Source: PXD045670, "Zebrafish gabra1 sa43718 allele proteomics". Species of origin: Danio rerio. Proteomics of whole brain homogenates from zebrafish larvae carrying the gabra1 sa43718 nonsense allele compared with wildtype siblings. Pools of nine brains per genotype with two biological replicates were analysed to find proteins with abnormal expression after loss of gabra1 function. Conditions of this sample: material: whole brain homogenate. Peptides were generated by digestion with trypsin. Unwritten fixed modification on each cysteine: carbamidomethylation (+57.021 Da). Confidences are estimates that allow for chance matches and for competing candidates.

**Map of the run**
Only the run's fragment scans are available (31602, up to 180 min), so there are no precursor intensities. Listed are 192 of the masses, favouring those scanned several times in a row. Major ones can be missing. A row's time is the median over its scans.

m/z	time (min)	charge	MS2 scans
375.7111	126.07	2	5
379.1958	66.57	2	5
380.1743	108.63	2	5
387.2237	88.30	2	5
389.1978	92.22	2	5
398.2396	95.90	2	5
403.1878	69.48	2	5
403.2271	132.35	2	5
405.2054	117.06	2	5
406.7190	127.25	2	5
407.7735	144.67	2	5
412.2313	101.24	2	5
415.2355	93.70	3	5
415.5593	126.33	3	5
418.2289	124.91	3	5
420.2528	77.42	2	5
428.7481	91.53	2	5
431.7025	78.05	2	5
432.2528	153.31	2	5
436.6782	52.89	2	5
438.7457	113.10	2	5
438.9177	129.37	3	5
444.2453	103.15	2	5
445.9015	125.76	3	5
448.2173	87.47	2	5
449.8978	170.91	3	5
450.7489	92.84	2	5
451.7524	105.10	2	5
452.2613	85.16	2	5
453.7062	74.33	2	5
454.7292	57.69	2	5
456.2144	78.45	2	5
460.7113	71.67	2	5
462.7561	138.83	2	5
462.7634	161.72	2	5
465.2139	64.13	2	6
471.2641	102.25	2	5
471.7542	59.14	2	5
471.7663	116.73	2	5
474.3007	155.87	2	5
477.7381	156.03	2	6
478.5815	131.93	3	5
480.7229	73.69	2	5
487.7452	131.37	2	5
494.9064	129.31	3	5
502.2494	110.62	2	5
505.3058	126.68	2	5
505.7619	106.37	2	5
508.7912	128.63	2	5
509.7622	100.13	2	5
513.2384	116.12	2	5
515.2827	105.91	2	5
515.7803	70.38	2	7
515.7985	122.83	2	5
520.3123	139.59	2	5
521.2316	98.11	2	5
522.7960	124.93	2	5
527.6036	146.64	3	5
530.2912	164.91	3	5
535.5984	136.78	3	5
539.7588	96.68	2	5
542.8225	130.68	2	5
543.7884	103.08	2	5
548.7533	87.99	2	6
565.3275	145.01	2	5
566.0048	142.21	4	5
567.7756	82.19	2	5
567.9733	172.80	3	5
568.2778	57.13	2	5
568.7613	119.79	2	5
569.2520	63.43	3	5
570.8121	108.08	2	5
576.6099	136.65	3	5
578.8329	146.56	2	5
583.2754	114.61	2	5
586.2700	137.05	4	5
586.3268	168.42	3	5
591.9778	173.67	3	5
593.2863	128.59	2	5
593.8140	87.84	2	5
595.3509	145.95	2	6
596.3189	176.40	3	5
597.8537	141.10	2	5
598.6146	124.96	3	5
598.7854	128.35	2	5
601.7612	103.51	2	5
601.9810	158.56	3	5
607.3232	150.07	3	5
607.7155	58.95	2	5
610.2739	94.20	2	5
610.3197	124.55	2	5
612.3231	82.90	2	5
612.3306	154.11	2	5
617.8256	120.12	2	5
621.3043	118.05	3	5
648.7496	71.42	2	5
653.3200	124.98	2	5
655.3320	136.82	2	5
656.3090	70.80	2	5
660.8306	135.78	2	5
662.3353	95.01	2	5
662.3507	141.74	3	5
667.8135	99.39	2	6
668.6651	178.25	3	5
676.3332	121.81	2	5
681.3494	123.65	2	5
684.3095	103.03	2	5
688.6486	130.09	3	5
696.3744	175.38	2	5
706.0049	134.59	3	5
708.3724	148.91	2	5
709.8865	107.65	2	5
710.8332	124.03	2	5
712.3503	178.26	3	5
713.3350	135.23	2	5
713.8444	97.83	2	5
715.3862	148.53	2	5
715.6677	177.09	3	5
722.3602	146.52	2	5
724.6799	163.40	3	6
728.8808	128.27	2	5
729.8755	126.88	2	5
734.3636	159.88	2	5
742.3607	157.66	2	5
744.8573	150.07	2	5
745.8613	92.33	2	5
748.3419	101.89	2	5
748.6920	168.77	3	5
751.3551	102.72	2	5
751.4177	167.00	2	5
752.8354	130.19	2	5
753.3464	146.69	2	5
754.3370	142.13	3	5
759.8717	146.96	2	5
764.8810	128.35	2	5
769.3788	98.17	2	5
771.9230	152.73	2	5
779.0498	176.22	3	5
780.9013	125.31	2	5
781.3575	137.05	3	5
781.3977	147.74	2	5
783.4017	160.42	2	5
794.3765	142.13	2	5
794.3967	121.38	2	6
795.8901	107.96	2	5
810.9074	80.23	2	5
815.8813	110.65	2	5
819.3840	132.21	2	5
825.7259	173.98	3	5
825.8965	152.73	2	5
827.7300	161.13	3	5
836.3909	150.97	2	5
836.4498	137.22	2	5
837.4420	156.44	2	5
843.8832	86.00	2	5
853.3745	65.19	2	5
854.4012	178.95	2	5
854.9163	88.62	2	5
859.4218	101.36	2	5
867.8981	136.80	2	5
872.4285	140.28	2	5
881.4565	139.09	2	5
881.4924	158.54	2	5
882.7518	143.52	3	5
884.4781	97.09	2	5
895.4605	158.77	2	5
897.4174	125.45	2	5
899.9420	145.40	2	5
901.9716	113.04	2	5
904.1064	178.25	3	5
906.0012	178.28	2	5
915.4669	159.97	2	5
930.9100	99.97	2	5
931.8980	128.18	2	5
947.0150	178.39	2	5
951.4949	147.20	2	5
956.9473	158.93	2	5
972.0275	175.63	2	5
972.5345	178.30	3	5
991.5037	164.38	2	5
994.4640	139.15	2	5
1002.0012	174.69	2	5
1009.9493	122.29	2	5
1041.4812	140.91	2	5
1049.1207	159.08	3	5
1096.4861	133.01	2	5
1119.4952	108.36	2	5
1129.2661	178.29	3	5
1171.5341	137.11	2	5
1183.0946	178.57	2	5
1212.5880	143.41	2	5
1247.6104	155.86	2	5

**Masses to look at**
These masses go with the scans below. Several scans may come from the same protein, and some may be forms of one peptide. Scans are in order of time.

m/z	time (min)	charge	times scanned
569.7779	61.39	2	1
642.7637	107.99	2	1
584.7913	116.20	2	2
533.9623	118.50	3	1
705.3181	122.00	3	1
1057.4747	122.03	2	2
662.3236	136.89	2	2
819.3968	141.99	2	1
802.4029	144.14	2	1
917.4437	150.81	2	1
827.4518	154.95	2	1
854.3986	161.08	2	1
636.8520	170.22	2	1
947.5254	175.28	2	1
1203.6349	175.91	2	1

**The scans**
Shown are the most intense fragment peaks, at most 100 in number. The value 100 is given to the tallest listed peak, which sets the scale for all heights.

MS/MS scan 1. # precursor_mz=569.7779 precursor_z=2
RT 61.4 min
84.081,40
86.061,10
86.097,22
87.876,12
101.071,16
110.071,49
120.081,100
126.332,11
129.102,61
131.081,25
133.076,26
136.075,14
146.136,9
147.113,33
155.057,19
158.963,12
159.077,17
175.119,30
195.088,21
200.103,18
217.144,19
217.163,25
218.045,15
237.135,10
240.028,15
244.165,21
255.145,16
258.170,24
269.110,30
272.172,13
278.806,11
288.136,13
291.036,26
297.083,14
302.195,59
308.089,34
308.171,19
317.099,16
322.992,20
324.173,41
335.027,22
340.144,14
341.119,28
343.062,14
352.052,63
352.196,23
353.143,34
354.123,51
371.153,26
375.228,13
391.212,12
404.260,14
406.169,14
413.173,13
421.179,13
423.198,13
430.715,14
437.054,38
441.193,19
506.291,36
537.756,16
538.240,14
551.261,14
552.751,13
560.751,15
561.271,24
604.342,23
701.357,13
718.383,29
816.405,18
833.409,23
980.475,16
Rank 1: GTFDNAETRK (0.99)
From: Cytoplasmic dynein 1 heavy chain 1 (dync1h1, Q2LEK1)
Ion assignments: [(147.113, "y1"), (404.260, "y3"), (604.342, "y5"), (718.383, "y6"), (833.409, "y7"), (980.475, "y8"), (159.077, "b2"), (129.102, "y1-H2O"), (701.357, "y6-NH3"), (288.136, "b3-H2O"), (131.081, "a2"), (561.271, "parent-NH3++"), (84.081, "imm K-NH3"), (120.081, "imm F")]

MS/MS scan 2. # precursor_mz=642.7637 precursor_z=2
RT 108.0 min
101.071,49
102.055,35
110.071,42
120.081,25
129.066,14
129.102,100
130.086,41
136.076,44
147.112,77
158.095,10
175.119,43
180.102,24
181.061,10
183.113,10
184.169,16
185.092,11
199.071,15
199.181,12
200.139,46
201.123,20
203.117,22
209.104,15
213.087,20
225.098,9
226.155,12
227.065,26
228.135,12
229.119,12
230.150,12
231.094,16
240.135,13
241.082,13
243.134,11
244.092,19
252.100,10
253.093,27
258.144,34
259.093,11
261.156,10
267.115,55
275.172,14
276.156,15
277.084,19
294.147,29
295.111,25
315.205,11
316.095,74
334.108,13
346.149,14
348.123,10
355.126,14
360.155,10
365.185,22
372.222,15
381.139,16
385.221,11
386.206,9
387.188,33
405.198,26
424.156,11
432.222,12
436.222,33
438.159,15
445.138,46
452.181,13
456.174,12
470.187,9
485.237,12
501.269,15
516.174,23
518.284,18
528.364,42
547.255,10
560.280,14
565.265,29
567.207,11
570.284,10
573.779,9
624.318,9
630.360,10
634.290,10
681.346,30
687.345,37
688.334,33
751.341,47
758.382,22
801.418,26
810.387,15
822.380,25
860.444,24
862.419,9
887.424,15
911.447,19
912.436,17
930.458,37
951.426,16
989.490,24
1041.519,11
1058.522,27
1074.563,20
Rank 1: EGM(ox)EAWEAAM(ox)K (0.99)
From: Cytoplasmic dynein 1 heavy chain 1 (dync1h1, Q2LEK1)
Ion assignments: [(147.112, "y1"), (294.147, "y2"), (365.185, "y3"), (436.222, "y4"), (565.265, "y5"), (751.341, "y6"), (822.380, "y7"), (951.426, "y8"), (334.108, "b3"), (129.102, "y1-H2O"), (130.086, "y1-NH3"), (230.150, "y2-CH4SO"), (372.222, "y4-CH4SO"), (501.269, "y5-CH4SO"), (547.255, "y5-H2O"), (687.345, "y6-CH4SO"), (758.382, "y7-CH4SO"), (887.424, "y8-CH4SO"), (316.095, "b3-H2O"), (445.138, "b4-H2O"), (470.187, "b5-CH4SO"), (516.174, "b5-H2O"), (102.055, "a1"), (348.123, "int M(ox)EA")]
Probably mixed in: M(ox)FETENLQQK (2+, m/z 642.30): y2 275.172, b2 295.111, b3 424.156, y5 630.360, y7 860.444, y8 989.490

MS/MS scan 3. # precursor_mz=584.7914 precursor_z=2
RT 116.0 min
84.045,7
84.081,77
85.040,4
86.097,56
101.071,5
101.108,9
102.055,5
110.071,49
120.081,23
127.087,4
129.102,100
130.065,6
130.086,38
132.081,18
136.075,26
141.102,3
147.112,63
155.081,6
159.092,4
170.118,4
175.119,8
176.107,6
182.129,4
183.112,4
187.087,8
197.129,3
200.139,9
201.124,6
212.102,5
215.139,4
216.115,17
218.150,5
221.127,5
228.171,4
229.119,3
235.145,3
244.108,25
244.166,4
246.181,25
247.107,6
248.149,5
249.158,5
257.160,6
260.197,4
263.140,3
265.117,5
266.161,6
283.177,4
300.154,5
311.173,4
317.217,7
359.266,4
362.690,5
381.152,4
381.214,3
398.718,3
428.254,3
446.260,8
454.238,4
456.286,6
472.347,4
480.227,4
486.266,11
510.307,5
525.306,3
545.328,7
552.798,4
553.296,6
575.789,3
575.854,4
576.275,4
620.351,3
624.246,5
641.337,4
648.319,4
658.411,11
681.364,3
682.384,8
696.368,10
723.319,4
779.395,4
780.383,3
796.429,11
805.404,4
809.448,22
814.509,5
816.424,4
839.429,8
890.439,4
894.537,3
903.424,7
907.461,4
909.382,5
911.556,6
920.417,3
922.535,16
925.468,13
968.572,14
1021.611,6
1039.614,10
Rank 1: GWENHVEGLK (0.99)
From: Cytoplasmic dynein 1 heavy chain 1 (dync1h1, Q2LEK1)
Ion assignments: [(147.112, "y1"), (260.197, "y2"), (317.217, "y3"), (446.260, "y4"), (545.328, "y5"), (682.384, "y6"), (796.429, "y7"), (398.718, "y7++"), (925.468, "y8"), (244.108, "b2"), (624.246, "b5"), (723.319, "b6"), (909.382, "b8"), (129.102, "y1-H2O"), (130.086, "y1-NH3"), (428.254, "y4-H2O"), (779.395, "y7-NH3"), (907.461, "y8-H2O"), (454.238, "y8-H2O++"), (216.115, "a2"), (575.789, "parent-H2O++"), (576.275, "parent-NH3++"), (300.154, "int EGL"), (381.152, "int ENH"), (84.045, "imm E-H2O"), (84.081, "imm K-NH3"), (86.097, "imm L/I"), (101.108, "imm K"), (102.055, "imm E"), (110.071, "imm H"), (159.092, "imm W")]
Probably mixed in: KAGPGVGELIVK (2+, m/z 584.36): b2 200.139, y2 246.181, b3 257.160, y3 359.266, y4 472.347, y6 658.411, b8 696.368, b9 809.448, y9 911.556, b10 922.535, y10 968.572, y11 1039.614

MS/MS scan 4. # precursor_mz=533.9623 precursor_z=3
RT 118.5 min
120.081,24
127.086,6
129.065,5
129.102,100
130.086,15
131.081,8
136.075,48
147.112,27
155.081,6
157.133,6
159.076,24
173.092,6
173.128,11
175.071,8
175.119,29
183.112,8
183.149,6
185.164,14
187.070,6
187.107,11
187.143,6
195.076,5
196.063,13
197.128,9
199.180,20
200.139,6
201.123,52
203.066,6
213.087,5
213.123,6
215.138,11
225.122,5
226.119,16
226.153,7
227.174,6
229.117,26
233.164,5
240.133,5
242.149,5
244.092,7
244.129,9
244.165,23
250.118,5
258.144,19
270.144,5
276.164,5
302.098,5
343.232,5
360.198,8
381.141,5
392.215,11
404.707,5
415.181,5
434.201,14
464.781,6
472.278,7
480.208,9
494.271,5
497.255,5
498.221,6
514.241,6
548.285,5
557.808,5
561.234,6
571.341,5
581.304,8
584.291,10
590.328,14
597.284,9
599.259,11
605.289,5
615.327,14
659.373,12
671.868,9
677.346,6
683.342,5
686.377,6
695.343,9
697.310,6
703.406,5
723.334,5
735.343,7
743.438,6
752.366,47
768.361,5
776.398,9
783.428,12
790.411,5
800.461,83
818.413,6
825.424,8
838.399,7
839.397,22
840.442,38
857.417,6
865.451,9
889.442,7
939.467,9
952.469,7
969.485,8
Rank 1: TGVIDADKPISTQVR (0.99)
From: Cytoplasmic dynein 1 heavy chain 1 (dync1h1, Q2LEK1)
Ion assignments: [(175.119, "y1"), (590.328, "y5"), (703.406, "y6"), (800.461, "y7"), (464.781, "y8++"), (557.808, "y10++"), (615.327, "y11++"), (671.868, "y12++"), (159.076, "b2"), (258.144, "b3"), (686.377, "y6-NH3"), (783.428, "y7-NH3"), (240.133, "b3-H2O"), (131.081, "a2"), (302.098, "int DAD"), (415.181, "int IDAD")]
Probably mixed in: VEGPDVEVPK (2+, m/z 534.78): y1 147.112, b2 229.117, y2 244.165, y3 343.232, y4 472.278, b5 498.221, y5 571.341, b6 597.284, y8 840.442, y9 969.485

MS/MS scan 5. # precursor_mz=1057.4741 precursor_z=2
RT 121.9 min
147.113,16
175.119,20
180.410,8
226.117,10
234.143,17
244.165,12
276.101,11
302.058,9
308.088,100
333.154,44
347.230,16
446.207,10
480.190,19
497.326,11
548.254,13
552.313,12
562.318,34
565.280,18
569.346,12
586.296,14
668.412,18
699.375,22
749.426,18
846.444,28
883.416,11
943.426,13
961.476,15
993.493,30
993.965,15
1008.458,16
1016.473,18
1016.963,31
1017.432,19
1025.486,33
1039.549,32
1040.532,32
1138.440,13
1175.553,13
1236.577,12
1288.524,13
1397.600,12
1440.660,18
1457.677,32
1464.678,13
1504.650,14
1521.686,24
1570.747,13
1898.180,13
Rank 1: FGQM(ox)LGNNM(ox)QDFHSQISK (0.99)
From: Cytoplasmic dynein 1 heavy chain 1 (dync1h1, Q2LEK1)
Ion assignments: [(147.113, "y1"), (234.143, "y2"), (347.230, "y3"), (562.318, "y5"), (699.375, "y6"), (846.444, "y7"), (961.476, "y8"), (1236.577, "y10"), (1464.678, "y12"), (1521.686, "y13"), (333.154, "b3"), (480.190, "b4"), (1457.677, "y13-CH4SO"), (1504.650, "y13-NH3"), (586.296, "b6-CH4SO"), (446.207, "int GQM(ox)L")]

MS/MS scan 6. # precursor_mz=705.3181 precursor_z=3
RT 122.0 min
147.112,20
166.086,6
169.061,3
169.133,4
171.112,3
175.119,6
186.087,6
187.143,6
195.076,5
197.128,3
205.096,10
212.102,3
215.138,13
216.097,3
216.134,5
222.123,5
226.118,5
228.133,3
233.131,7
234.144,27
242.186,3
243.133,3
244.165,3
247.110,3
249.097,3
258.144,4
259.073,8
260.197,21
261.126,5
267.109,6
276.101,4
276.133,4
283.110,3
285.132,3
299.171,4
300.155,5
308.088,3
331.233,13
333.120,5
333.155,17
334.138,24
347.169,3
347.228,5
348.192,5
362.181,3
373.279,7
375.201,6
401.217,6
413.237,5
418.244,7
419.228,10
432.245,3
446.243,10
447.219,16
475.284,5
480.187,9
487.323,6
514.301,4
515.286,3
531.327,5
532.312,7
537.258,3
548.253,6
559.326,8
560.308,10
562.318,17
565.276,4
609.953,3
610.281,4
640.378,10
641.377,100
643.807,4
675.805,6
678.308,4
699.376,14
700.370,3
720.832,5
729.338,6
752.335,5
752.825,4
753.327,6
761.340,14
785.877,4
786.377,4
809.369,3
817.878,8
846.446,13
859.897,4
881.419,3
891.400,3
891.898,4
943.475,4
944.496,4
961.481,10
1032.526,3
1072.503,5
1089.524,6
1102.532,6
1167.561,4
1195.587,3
Same neutral mass as scan 5, at another charge and at about the same time. Recurring here: scan 5's b3, b4, y1, y2, y3, y5, y6 and y7.
Rank 1: FGQM(ox)LGNNM(ox)QDFHSQISK (0.99)
From: Cytoplasmic dynein 1 heavy chain 1 (dync1h1, Q2LEK1)
Ion assignments: [(147.112, "y1"), (234.144, "y2"), (347.228, "y3"), (475.284, "y4"), (562.318, "y5"), (699.376, "y6"), (846.446, "y7"), (1089.524, "y9"), (675.805, "y11++"), (761.340, "y13++"), (817.878, "y14++"), (891.400, "y15++"), (205.096, "b2"), (333.155, "b3"), (480.187, "b4"), (216.134, "y2-H2O"), (1072.503, "y9-NH3"), (643.807, "y11-CH4SO++"), (729.338, "y13-CH4SO++"), (752.335, "y13-H2O++"), (752.825, "y13-NH3++"), (785.877, "y14-CH4SO++"), (809.369, "y14-NH3++"), (333.120, "int GQM(ox)"), (753.327, "y13-NH3++ iso1"), (786.377, "y14-CH4SO++ iso1"), (891.898, "y15++ iso1")]

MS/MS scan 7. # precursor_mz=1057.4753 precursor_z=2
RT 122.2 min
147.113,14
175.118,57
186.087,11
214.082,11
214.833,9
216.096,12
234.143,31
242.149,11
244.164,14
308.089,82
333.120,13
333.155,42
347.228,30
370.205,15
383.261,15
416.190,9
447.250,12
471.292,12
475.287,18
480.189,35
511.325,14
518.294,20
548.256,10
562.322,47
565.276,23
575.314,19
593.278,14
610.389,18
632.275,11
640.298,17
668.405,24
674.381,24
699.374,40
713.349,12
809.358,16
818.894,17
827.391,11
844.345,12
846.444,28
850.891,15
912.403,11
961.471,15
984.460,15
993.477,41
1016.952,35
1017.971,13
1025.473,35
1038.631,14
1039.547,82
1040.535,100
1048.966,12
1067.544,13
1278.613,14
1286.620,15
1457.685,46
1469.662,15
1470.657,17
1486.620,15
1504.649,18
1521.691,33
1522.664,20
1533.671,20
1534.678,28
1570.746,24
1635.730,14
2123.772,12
The same precursor as scan 5 and at about the same time. Shared peaks include scan 5's b4, y1, y2, y3, y5, y6, y7 and y8.
Rank 1: FGQM(ox)LGNNM(ox)QDFHSQISK (0.99)
From: Cytoplasmic dynein 1 heavy chain 1 (dync1h1, Q2LEK1)
Ion assignments: [(147.113, "y1"), (234.143, "y2"), (347.228, "y3"), (475.287, "y4"), (562.322, "y5"), (699.374, "y6"), (846.444, "y7"), (961.471, "y8"), (333.155, "b3"), (480.189, "b4"), (593.278, "b5"), (1504.649, "y13-NH3"), (416.190, "b4-CH4SO"), (565.276, "a5"), (1025.473, "parent-CH4SO++"), (1048.966, "parent-NH3++"), (333.120, "int GQM(ox)")]

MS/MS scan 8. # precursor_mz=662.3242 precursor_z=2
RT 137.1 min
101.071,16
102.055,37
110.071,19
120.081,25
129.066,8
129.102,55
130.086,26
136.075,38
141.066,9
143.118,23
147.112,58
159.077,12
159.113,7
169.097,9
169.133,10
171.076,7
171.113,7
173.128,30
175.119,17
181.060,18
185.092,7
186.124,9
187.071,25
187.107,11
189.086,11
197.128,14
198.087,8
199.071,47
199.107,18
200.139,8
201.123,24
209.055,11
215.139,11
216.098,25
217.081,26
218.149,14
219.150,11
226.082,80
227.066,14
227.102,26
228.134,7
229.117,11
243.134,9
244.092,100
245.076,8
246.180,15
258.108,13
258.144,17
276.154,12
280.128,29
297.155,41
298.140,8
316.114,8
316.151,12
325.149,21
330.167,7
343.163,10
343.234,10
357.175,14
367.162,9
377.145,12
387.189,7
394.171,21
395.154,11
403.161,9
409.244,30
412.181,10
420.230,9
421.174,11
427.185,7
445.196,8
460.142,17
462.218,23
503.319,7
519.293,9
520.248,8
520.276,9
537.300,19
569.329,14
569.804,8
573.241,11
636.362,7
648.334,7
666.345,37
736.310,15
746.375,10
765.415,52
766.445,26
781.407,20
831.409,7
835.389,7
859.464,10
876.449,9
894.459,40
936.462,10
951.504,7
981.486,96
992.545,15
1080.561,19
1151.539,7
Rank 1: ENVSEVEQYVK (0.99)
From: Cytoplasmic dynein 1 heavy chain 1 (dync1h1, Q2LEK1)
Ion assignments: [(147.112, "y1"), (246.180, "y2"), (409.244, "y3"), (537.300, "y4"), (666.345, "y5"), (765.415, "y6"), (894.459, "y7"), (981.486, "y8"), (1080.561, "y9"), (244.092, "b2"), (343.163, "b3"), (129.102, "y1-H2O"), (130.086, "y1-NH3"), (519.293, "y4-H2O"), (520.276, "y4-NH3"), (648.334, "y5-H2O"), (876.449, "y7-H2O"), (226.082, "b2-H2O"), (227.066, "b2-NH3"), (325.149, "b3-H2O"), (412.181, "b4-H2O"), (102.055, "a1"), (216.098, "a2"), (159.113, "int VS-CO"), (169.097, "int VS-H2O"), (187.107, "int VS"), (189.086, "int SE-CO"), (199.071, "int SE-H2O"), (201.123, "int EV-CO"), (217.081, "int SE"), (229.117, "int EV"), (258.108, "int EQ"), (298.140, "int VSE-H2O"), (316.151, "int VSE"), (357.175, "int VEQ"), (403.161, "int EQY-H2O"), (421.174, "int EQY"), (101.071, "imm Q"), (136.075, "imm Y")]

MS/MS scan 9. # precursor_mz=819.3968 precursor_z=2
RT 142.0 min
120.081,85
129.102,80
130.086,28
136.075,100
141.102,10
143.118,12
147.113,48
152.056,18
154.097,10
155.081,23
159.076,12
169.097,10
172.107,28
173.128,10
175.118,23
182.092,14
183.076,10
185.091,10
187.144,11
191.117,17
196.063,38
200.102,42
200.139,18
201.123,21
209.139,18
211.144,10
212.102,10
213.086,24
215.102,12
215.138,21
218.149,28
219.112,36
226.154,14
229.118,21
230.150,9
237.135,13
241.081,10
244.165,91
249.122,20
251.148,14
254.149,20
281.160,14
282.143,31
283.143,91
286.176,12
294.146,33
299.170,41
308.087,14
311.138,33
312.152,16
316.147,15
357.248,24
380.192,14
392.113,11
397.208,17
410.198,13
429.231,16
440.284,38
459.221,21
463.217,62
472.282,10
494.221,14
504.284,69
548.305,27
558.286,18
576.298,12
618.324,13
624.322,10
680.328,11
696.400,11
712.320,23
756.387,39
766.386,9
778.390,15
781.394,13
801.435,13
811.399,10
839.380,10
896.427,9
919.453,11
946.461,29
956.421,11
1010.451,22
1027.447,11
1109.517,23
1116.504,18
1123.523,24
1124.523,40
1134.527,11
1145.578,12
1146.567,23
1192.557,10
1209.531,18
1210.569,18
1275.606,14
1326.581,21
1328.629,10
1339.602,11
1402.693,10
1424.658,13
Rank 1: QAVETVNDYNPLM(ox)K (0.99)
From: Cytoplasmic dynein 1 heavy chain 1 (dync1h1, Q2LEK1)
Ion assignments: [(147.113, "y1"), (294.146, "y2"), (504.284, "y4"), (618.324, "y5"), (781.394, "y6"), (896.427, "y7"), (1010.451, "y8"), (1109.517, "y9"), (1210.569, "y10"), (1339.602, "y11"), (200.102, "b2"), (299.170, "b3"), (129.102, "y1-H2O"), (130.086, "y1-NH3"), (230.150, "y2-CH4SO"), (440.284, "y4-CH4SO"), (946.461, "y8-CH4SO"), (1146.567, "y10-CH4SO"), (1192.557, "y10-H2O"), (182.092, "b2-H2O"), (183.076, "b2-NH3"), (281.160, "b3-H2O"), (282.143, "b3-NH3"), (410.198, "b4-H2O"), (839.380, "b8-H2O"), (1116.504, "b10-H2O"), (172.107, "a2"), (429.231, "int VETV"), (136.075, "imm Y")]

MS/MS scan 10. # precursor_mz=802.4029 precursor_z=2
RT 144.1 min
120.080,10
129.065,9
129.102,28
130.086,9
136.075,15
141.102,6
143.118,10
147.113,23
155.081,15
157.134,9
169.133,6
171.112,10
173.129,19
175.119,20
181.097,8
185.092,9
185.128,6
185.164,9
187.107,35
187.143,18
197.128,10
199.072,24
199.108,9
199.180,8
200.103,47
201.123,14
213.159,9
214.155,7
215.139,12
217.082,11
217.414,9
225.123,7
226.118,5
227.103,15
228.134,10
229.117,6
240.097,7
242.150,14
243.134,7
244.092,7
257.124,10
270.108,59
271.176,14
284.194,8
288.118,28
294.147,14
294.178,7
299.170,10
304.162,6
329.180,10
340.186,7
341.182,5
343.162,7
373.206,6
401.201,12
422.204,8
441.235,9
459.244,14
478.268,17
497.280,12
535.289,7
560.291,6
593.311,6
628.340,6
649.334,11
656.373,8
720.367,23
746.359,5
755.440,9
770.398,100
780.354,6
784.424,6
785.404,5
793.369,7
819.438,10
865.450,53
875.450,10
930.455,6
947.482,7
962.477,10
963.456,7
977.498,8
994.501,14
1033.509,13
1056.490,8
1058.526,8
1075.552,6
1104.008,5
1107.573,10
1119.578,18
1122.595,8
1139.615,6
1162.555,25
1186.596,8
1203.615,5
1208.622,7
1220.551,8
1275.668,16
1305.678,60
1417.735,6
Rank 1: DTAIQQQVANLQM(ox)K (0.90)
From: Cytoplasmic dynein 1 heavy chain 1 (dync1h1, Q2LEK1)
Ion assignments: [(147.113, "y1"), (294.147, "y2"), (422.204, "y3"), (535.289, "y4"), (649.334, "y5"), (720.367, "y6"), (819.438, "y7"), (947.482, "y8"), (1075.552, "y9"), (1203.615, "y10"), (217.082, "b2"), (288.118, "b3"), (401.201, "b4"), (129.102, "y1-H2O"), (130.086, "y1-NH3"), (656.373, "y6-CH4SO"), (755.440, "y7-CH4SO"), (1058.526, "y9-NH3"), (1139.615, "y10-CH4SO"), (1186.596, "y10-NH3"), (199.072, "b2-H2O"), (270.108, "b3-H2O"), (373.206, "a4"), (299.170, "int QVA")]

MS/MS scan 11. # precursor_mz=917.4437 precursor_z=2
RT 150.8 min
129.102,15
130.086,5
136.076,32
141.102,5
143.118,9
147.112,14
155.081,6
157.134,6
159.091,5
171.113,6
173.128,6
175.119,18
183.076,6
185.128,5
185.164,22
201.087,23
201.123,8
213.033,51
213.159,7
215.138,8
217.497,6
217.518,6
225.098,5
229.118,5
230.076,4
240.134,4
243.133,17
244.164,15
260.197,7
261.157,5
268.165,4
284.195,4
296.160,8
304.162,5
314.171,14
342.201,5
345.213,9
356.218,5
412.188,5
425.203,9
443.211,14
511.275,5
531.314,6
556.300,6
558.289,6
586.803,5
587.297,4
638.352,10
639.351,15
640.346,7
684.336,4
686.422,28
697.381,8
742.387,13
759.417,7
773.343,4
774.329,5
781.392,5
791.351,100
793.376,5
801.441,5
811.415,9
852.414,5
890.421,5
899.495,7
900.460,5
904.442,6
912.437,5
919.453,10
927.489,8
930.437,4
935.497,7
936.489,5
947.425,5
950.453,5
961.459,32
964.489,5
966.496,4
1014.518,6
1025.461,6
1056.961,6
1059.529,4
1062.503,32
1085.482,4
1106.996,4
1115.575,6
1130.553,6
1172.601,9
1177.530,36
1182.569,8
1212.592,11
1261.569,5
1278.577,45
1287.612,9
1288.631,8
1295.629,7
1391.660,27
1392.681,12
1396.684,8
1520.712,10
Rank 1: EALELTDTGLPSSSEER (0.99)
From: Cytoplasmic dynein 1 heavy chain 1 (dync1h1, Q2LEK1)
Ion assignments: [(175.119, "y1"), (304.162, "y2"), (791.351, "y7"), (904.442, "y8"), (961.459, "y9"), (1062.503, "y10"), (1177.530, "y11"), (1278.577, "y12"), (1391.660, "y13"), (1520.712, "y14"), (201.087, "b2"), (314.171, "b3"), (443.211, "b4"), (556.300, "b5"), (930.437, "b9"), (773.343, "y7-H2O"), (774.329, "y7-NH3"), (1261.569, "y12-NH3"), (183.076, "b2-H2O"), (296.160, "b3-H2O"), (425.203, "b4-H2O"), (912.437, "b9-H2O"), (268.165, "int GLP"), (356.218, "int LEL")]

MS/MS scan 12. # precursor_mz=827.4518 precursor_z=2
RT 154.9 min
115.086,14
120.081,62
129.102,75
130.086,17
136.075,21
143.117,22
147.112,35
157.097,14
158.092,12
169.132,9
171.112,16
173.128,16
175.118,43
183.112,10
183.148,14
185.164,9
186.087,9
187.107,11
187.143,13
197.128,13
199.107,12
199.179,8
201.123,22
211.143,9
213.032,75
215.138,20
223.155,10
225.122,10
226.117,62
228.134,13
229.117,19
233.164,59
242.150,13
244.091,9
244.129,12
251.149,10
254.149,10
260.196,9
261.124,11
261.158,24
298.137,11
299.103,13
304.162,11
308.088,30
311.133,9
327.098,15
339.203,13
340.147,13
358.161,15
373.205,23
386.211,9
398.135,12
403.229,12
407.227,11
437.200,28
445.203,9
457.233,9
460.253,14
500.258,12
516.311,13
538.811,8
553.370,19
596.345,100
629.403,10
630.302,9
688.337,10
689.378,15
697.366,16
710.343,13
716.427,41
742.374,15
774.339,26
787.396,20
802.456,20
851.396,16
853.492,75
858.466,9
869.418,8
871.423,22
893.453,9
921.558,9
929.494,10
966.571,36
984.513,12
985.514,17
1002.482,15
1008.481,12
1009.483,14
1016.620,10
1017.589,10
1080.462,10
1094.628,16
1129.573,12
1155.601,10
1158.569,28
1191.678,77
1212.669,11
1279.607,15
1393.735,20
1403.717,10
Rank 1: FLSDPQIHSILVER (0.99)
From: Cytoplasmic dynein 1 heavy chain 1 (dync1h1, Q2LEK1)
Ion assignments: [(175.118, "y1"), (304.162, "y2"), (403.229, "y3"), (516.311, "y4"), (629.403, "y5"), (716.427, "y6"), (853.492, "y7"), (966.571, "y8"), (1094.628, "y9"), (1191.678, "y10"), (596.345, "y10++"), (1393.735, "y12"), (697.366, "y12++"), (261.158, "b2"), (688.337, "b6"), (158.092, "y1-NH3"), (538.811, "y9-H2O++"), (445.203, "b4-H2O"), (1008.481, "b9-NH3"), (233.164, "a2"), (339.203, "int PQI"), (120.081, "imm F"), (1009.483, "b9-NH3 iso1")]

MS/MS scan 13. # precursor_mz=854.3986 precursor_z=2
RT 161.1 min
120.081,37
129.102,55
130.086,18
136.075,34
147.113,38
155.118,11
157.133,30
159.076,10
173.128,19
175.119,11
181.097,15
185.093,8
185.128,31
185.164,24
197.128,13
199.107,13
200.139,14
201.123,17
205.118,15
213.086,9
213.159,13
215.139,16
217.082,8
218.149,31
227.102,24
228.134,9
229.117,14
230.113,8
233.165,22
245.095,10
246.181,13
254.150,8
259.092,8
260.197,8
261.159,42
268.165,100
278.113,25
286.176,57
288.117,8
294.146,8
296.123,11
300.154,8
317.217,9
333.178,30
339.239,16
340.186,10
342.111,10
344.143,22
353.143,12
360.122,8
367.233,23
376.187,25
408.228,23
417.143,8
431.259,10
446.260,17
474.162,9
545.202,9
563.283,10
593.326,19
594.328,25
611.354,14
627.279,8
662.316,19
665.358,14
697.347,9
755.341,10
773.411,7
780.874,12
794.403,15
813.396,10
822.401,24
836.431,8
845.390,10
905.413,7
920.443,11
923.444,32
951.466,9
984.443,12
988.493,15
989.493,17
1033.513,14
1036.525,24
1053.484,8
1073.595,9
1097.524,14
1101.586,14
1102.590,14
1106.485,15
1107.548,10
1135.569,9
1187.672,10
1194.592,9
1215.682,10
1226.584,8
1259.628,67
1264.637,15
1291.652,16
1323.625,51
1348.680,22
Rank 1: M(ox)PDGPSALEEAYNAVK (0.99)
From: Cytoplasmic dynein 1 heavy chain 1 (dync1h1, Q2LEK1)
Ion assignments: [(147.113, "y1"), (246.181, "y2"), (317.217, "y3"), (431.259, "y4"), (594.328, "y5"), (665.358, "y6"), (794.403, "y7"), (923.444, "y8"), (1036.525, "y9"), (1194.592, "y11"), (1291.652, "y12"), (1348.680, "y13"), (780.874, "y15++"), (245.095, "b2"), (360.122, "b3"), (417.143, "b4"), (129.102, "y1-H2O"), (130.086, "y1-NH3"), (181.097, "b2-CH4SO"), (296.123, "b3-CH4SO"), (342.111, "b3-H2O"), (353.143, "b4-CH4SO"), (822.401, "parent-CH4SO++"), (845.390, "parent-H2O++"), (136.075, "imm Y")]
Probably mixed in: ALTVPELTQQM(ox)FDAK (2+, m/z 854.43): b2 185.128, y2 218.149, b3 286.176, y3 333.178, y5 627.279, y6 755.341, y8 984.443, y9 1097.524, y11 1323.625

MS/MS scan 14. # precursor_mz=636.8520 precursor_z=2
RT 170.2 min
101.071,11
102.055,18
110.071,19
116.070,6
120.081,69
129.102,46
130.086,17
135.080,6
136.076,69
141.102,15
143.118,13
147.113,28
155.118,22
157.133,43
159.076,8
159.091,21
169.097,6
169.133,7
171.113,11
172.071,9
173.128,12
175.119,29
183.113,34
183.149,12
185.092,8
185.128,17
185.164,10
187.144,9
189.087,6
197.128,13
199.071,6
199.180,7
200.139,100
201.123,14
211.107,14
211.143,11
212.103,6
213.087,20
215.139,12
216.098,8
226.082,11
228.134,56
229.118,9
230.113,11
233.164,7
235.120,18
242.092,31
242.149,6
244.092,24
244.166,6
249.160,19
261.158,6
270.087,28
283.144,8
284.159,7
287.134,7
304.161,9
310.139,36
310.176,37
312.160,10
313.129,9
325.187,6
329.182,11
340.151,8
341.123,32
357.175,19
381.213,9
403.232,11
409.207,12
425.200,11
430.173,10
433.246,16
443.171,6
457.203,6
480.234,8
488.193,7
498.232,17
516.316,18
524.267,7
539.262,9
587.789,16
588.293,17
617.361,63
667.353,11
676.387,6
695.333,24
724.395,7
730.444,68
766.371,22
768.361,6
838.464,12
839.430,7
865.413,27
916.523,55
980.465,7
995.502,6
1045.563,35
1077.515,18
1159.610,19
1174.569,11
Rank 1: INEWLTLVER (0.99)
From: Cytoplasmic dynein 1 heavy chain 1 (dync1h1, Q2LEK1)
Ion assignments: [(175.119, "y1"), (304.161, "y2"), (403.232, "y3"), (516.316, "y4"), (617.361, "y5"), (730.444, "y6"), (916.523, "y7"), (1045.563, "y8"), (1159.610, "y9"), (228.134, "b2"), (357.175, "b3"), (287.134, "y2-NH3"), (211.107, "b2-NH3"), (340.151, "b3-NH3"), (200.139, "a2"), (329.182, "a3"), (430.173, "int NEW"), (102.055, "imm E"), (159.091, "imm W")]

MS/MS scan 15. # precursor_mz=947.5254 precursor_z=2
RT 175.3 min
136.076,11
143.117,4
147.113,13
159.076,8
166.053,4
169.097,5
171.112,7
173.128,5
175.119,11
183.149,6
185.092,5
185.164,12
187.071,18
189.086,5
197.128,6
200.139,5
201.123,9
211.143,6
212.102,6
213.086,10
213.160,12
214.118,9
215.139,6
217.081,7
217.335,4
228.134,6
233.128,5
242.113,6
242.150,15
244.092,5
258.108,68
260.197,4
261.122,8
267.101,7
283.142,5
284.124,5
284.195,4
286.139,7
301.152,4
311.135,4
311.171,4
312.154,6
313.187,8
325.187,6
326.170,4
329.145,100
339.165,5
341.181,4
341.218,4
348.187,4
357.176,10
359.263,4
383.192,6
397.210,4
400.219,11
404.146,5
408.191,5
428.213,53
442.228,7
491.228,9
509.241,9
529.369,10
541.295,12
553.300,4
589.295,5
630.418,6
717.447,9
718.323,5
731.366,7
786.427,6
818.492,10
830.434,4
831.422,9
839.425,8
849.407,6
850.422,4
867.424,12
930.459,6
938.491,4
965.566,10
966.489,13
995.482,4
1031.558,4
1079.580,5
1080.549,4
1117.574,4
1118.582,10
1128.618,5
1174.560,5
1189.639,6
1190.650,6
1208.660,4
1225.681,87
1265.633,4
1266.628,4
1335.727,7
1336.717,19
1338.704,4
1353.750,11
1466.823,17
Rank 1: DAAAVLQPYFTSTGLVIK (0.90)
From: Cytoplasmic dynein 1 heavy chain 1 (dync1h1, Q2LEK1)
Ion assignments: [(147.113, "y1"), (260.197, "y2"), (359.263, "y3"), (529.369, "y5"), (630.418, "y6"), (717.447, "y7"), (818.492, "y8"), (965.566, "y9"), (1128.618, "y10"), (1225.681, "y11"), (1353.750, "y12"), (1466.823, "y13"), (187.071, "b2"), (258.108, "b3"), (329.145, "b4"), (428.213, "b5"), (541.295, "b6"), (1208.660, "y11-NH3"), (1335.727, "y12-H2O"), (1336.717, "y12-NH3"), (311.135, "b4-H2O"), (159.076, "a2"), (301.152, "a4"), (400.219, "a5"), (143.117, "int AV-CO"), (171.112, "int AV"), (185.164, "int VL-CO"), (189.086, "int TS"), (213.160, "int VL"), (214.118, "int AAA"), (233.128, "int PY-CO"), (242.150, "int LQ"), (261.122, "int PY"), (284.195, "int AVL"), (313.187, "int AAAV"), (341.218, "int VLQ"), (408.191, "int PYF"), (509.241, "int PYFT"), (136.076, "imm Y")]

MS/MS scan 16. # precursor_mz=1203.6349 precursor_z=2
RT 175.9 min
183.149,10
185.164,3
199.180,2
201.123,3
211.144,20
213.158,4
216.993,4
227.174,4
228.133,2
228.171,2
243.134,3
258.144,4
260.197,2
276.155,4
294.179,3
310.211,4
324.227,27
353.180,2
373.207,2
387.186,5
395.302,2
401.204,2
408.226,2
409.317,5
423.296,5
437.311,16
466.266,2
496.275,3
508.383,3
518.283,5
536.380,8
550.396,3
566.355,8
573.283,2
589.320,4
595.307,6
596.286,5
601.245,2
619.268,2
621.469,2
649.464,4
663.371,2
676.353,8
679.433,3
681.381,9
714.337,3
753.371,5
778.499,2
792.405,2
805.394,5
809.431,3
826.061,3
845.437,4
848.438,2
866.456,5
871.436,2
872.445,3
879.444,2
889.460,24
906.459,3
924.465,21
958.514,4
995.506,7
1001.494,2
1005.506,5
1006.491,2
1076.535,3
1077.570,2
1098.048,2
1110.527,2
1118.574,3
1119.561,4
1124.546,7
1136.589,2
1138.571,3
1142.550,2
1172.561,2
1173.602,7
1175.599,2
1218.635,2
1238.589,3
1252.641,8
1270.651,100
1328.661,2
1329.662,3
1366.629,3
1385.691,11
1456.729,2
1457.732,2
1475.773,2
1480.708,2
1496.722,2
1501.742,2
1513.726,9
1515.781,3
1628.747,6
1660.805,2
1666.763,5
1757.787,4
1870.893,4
Rank 1: LVPLLLEDGADPPASLESALEEK (0.99)
From: Cytoplasmic dynein 1 heavy chain 1 (dync1h1, Q2LEK1)
Ion assignments: [(276.155, "y2"), (518.283, "y4"), (589.320, "y5"), (676.353, "y6"), (805.394, "y7"), (1005.506, "y9"), (1076.535, "y10"), (1173.602, "y11"), (1270.651, "y12"), (1385.691, "y13"), (1456.729, "y14"), (1513.726, "y15"), (1628.747, "y16"), (1757.787, "y17"), (1870.893, "y18"), (213.158, "b2"), (310.211, "b3"), (423.296, "b4"), (536.380, "b5"), (649.464, "b6"), (778.499, "b7"), (258.144, "y2-H2O"), (387.186, "y3-H2O"), (1252.641, "y12-H2O"), (1496.722, "y15-NH3"), (1138.571, "y22-NH3++"), (185.164, "a2"), (395.302, "a4"), (508.383, "a5"), (621.469, "a6"), (183.149, "int PL-CO"), (199.180, "int LL-CO"), (201.123, "int SL"), (211.144, "int PL"), (227.174, "int LL"), (243.134, "int LE"), (324.227, "int PLL"), (353.180, "int PPAS"), (401.204, "int ASLE"), (437.311, "int PLLL"), (466.266, "int PPASL"), (566.355, "int PLLLE"), (595.307, "int PPASLE"), (681.381, "int PLLLED"), (1457.732, "y14 iso1")]

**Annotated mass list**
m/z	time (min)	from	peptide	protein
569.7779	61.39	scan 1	GTFDNAETRK	dync1h1
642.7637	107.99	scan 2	EGM(ox)EAWEAAM(ox)K	dync1h1
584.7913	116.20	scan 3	GWENHVEGLK	dync1h1
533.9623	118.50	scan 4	TGVIDADKPISTQVR	dync1h1
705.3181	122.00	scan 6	FGQM(ox)LGNNM(ox)QDFHSQISK	dync1h1
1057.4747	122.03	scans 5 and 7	FGQM(ox)LGNNM(ox)QDFHSQISK	dync1h1
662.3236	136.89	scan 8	ENVSEVEQYVK	dync1h1
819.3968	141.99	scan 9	QAVETVNDYNPLM(ox)K	dync1h1
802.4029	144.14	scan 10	DTAIQQQVANLQM(ox)K	dync1h1
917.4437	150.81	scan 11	EALELTDTGLPSSSEER	dync1h1
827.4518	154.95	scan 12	FLSDPQIHSILVER	dync1h1
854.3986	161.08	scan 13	M(ox)PDGPSALEEAYNAVK	dync1h1
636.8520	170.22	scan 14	INEWLTLVER	dync1h1
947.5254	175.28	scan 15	DAAAVLQPYFTSTGLVIK	dync1h1
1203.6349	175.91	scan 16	LVPLLLEDGADPPASLESALEEK	dync1h1

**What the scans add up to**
- Scans 1, 2, 3, 4, 5, 6, 7, 8, 9, 10, 11, 12, 13, 14, 15 and 16: 14 peptides of Cytoplasmic dynein 1 heavy chain 1 (dync1h1, Q2LEK1). These scans cover residues 36-58, 67-80, 121-135, 323-336, 540-550, 671-680, 1025-1051, 1090-1099, 1130-1147, 1228-1241, 1301-1317, 1698-1707 and 2417-2434 of its 4643 residues.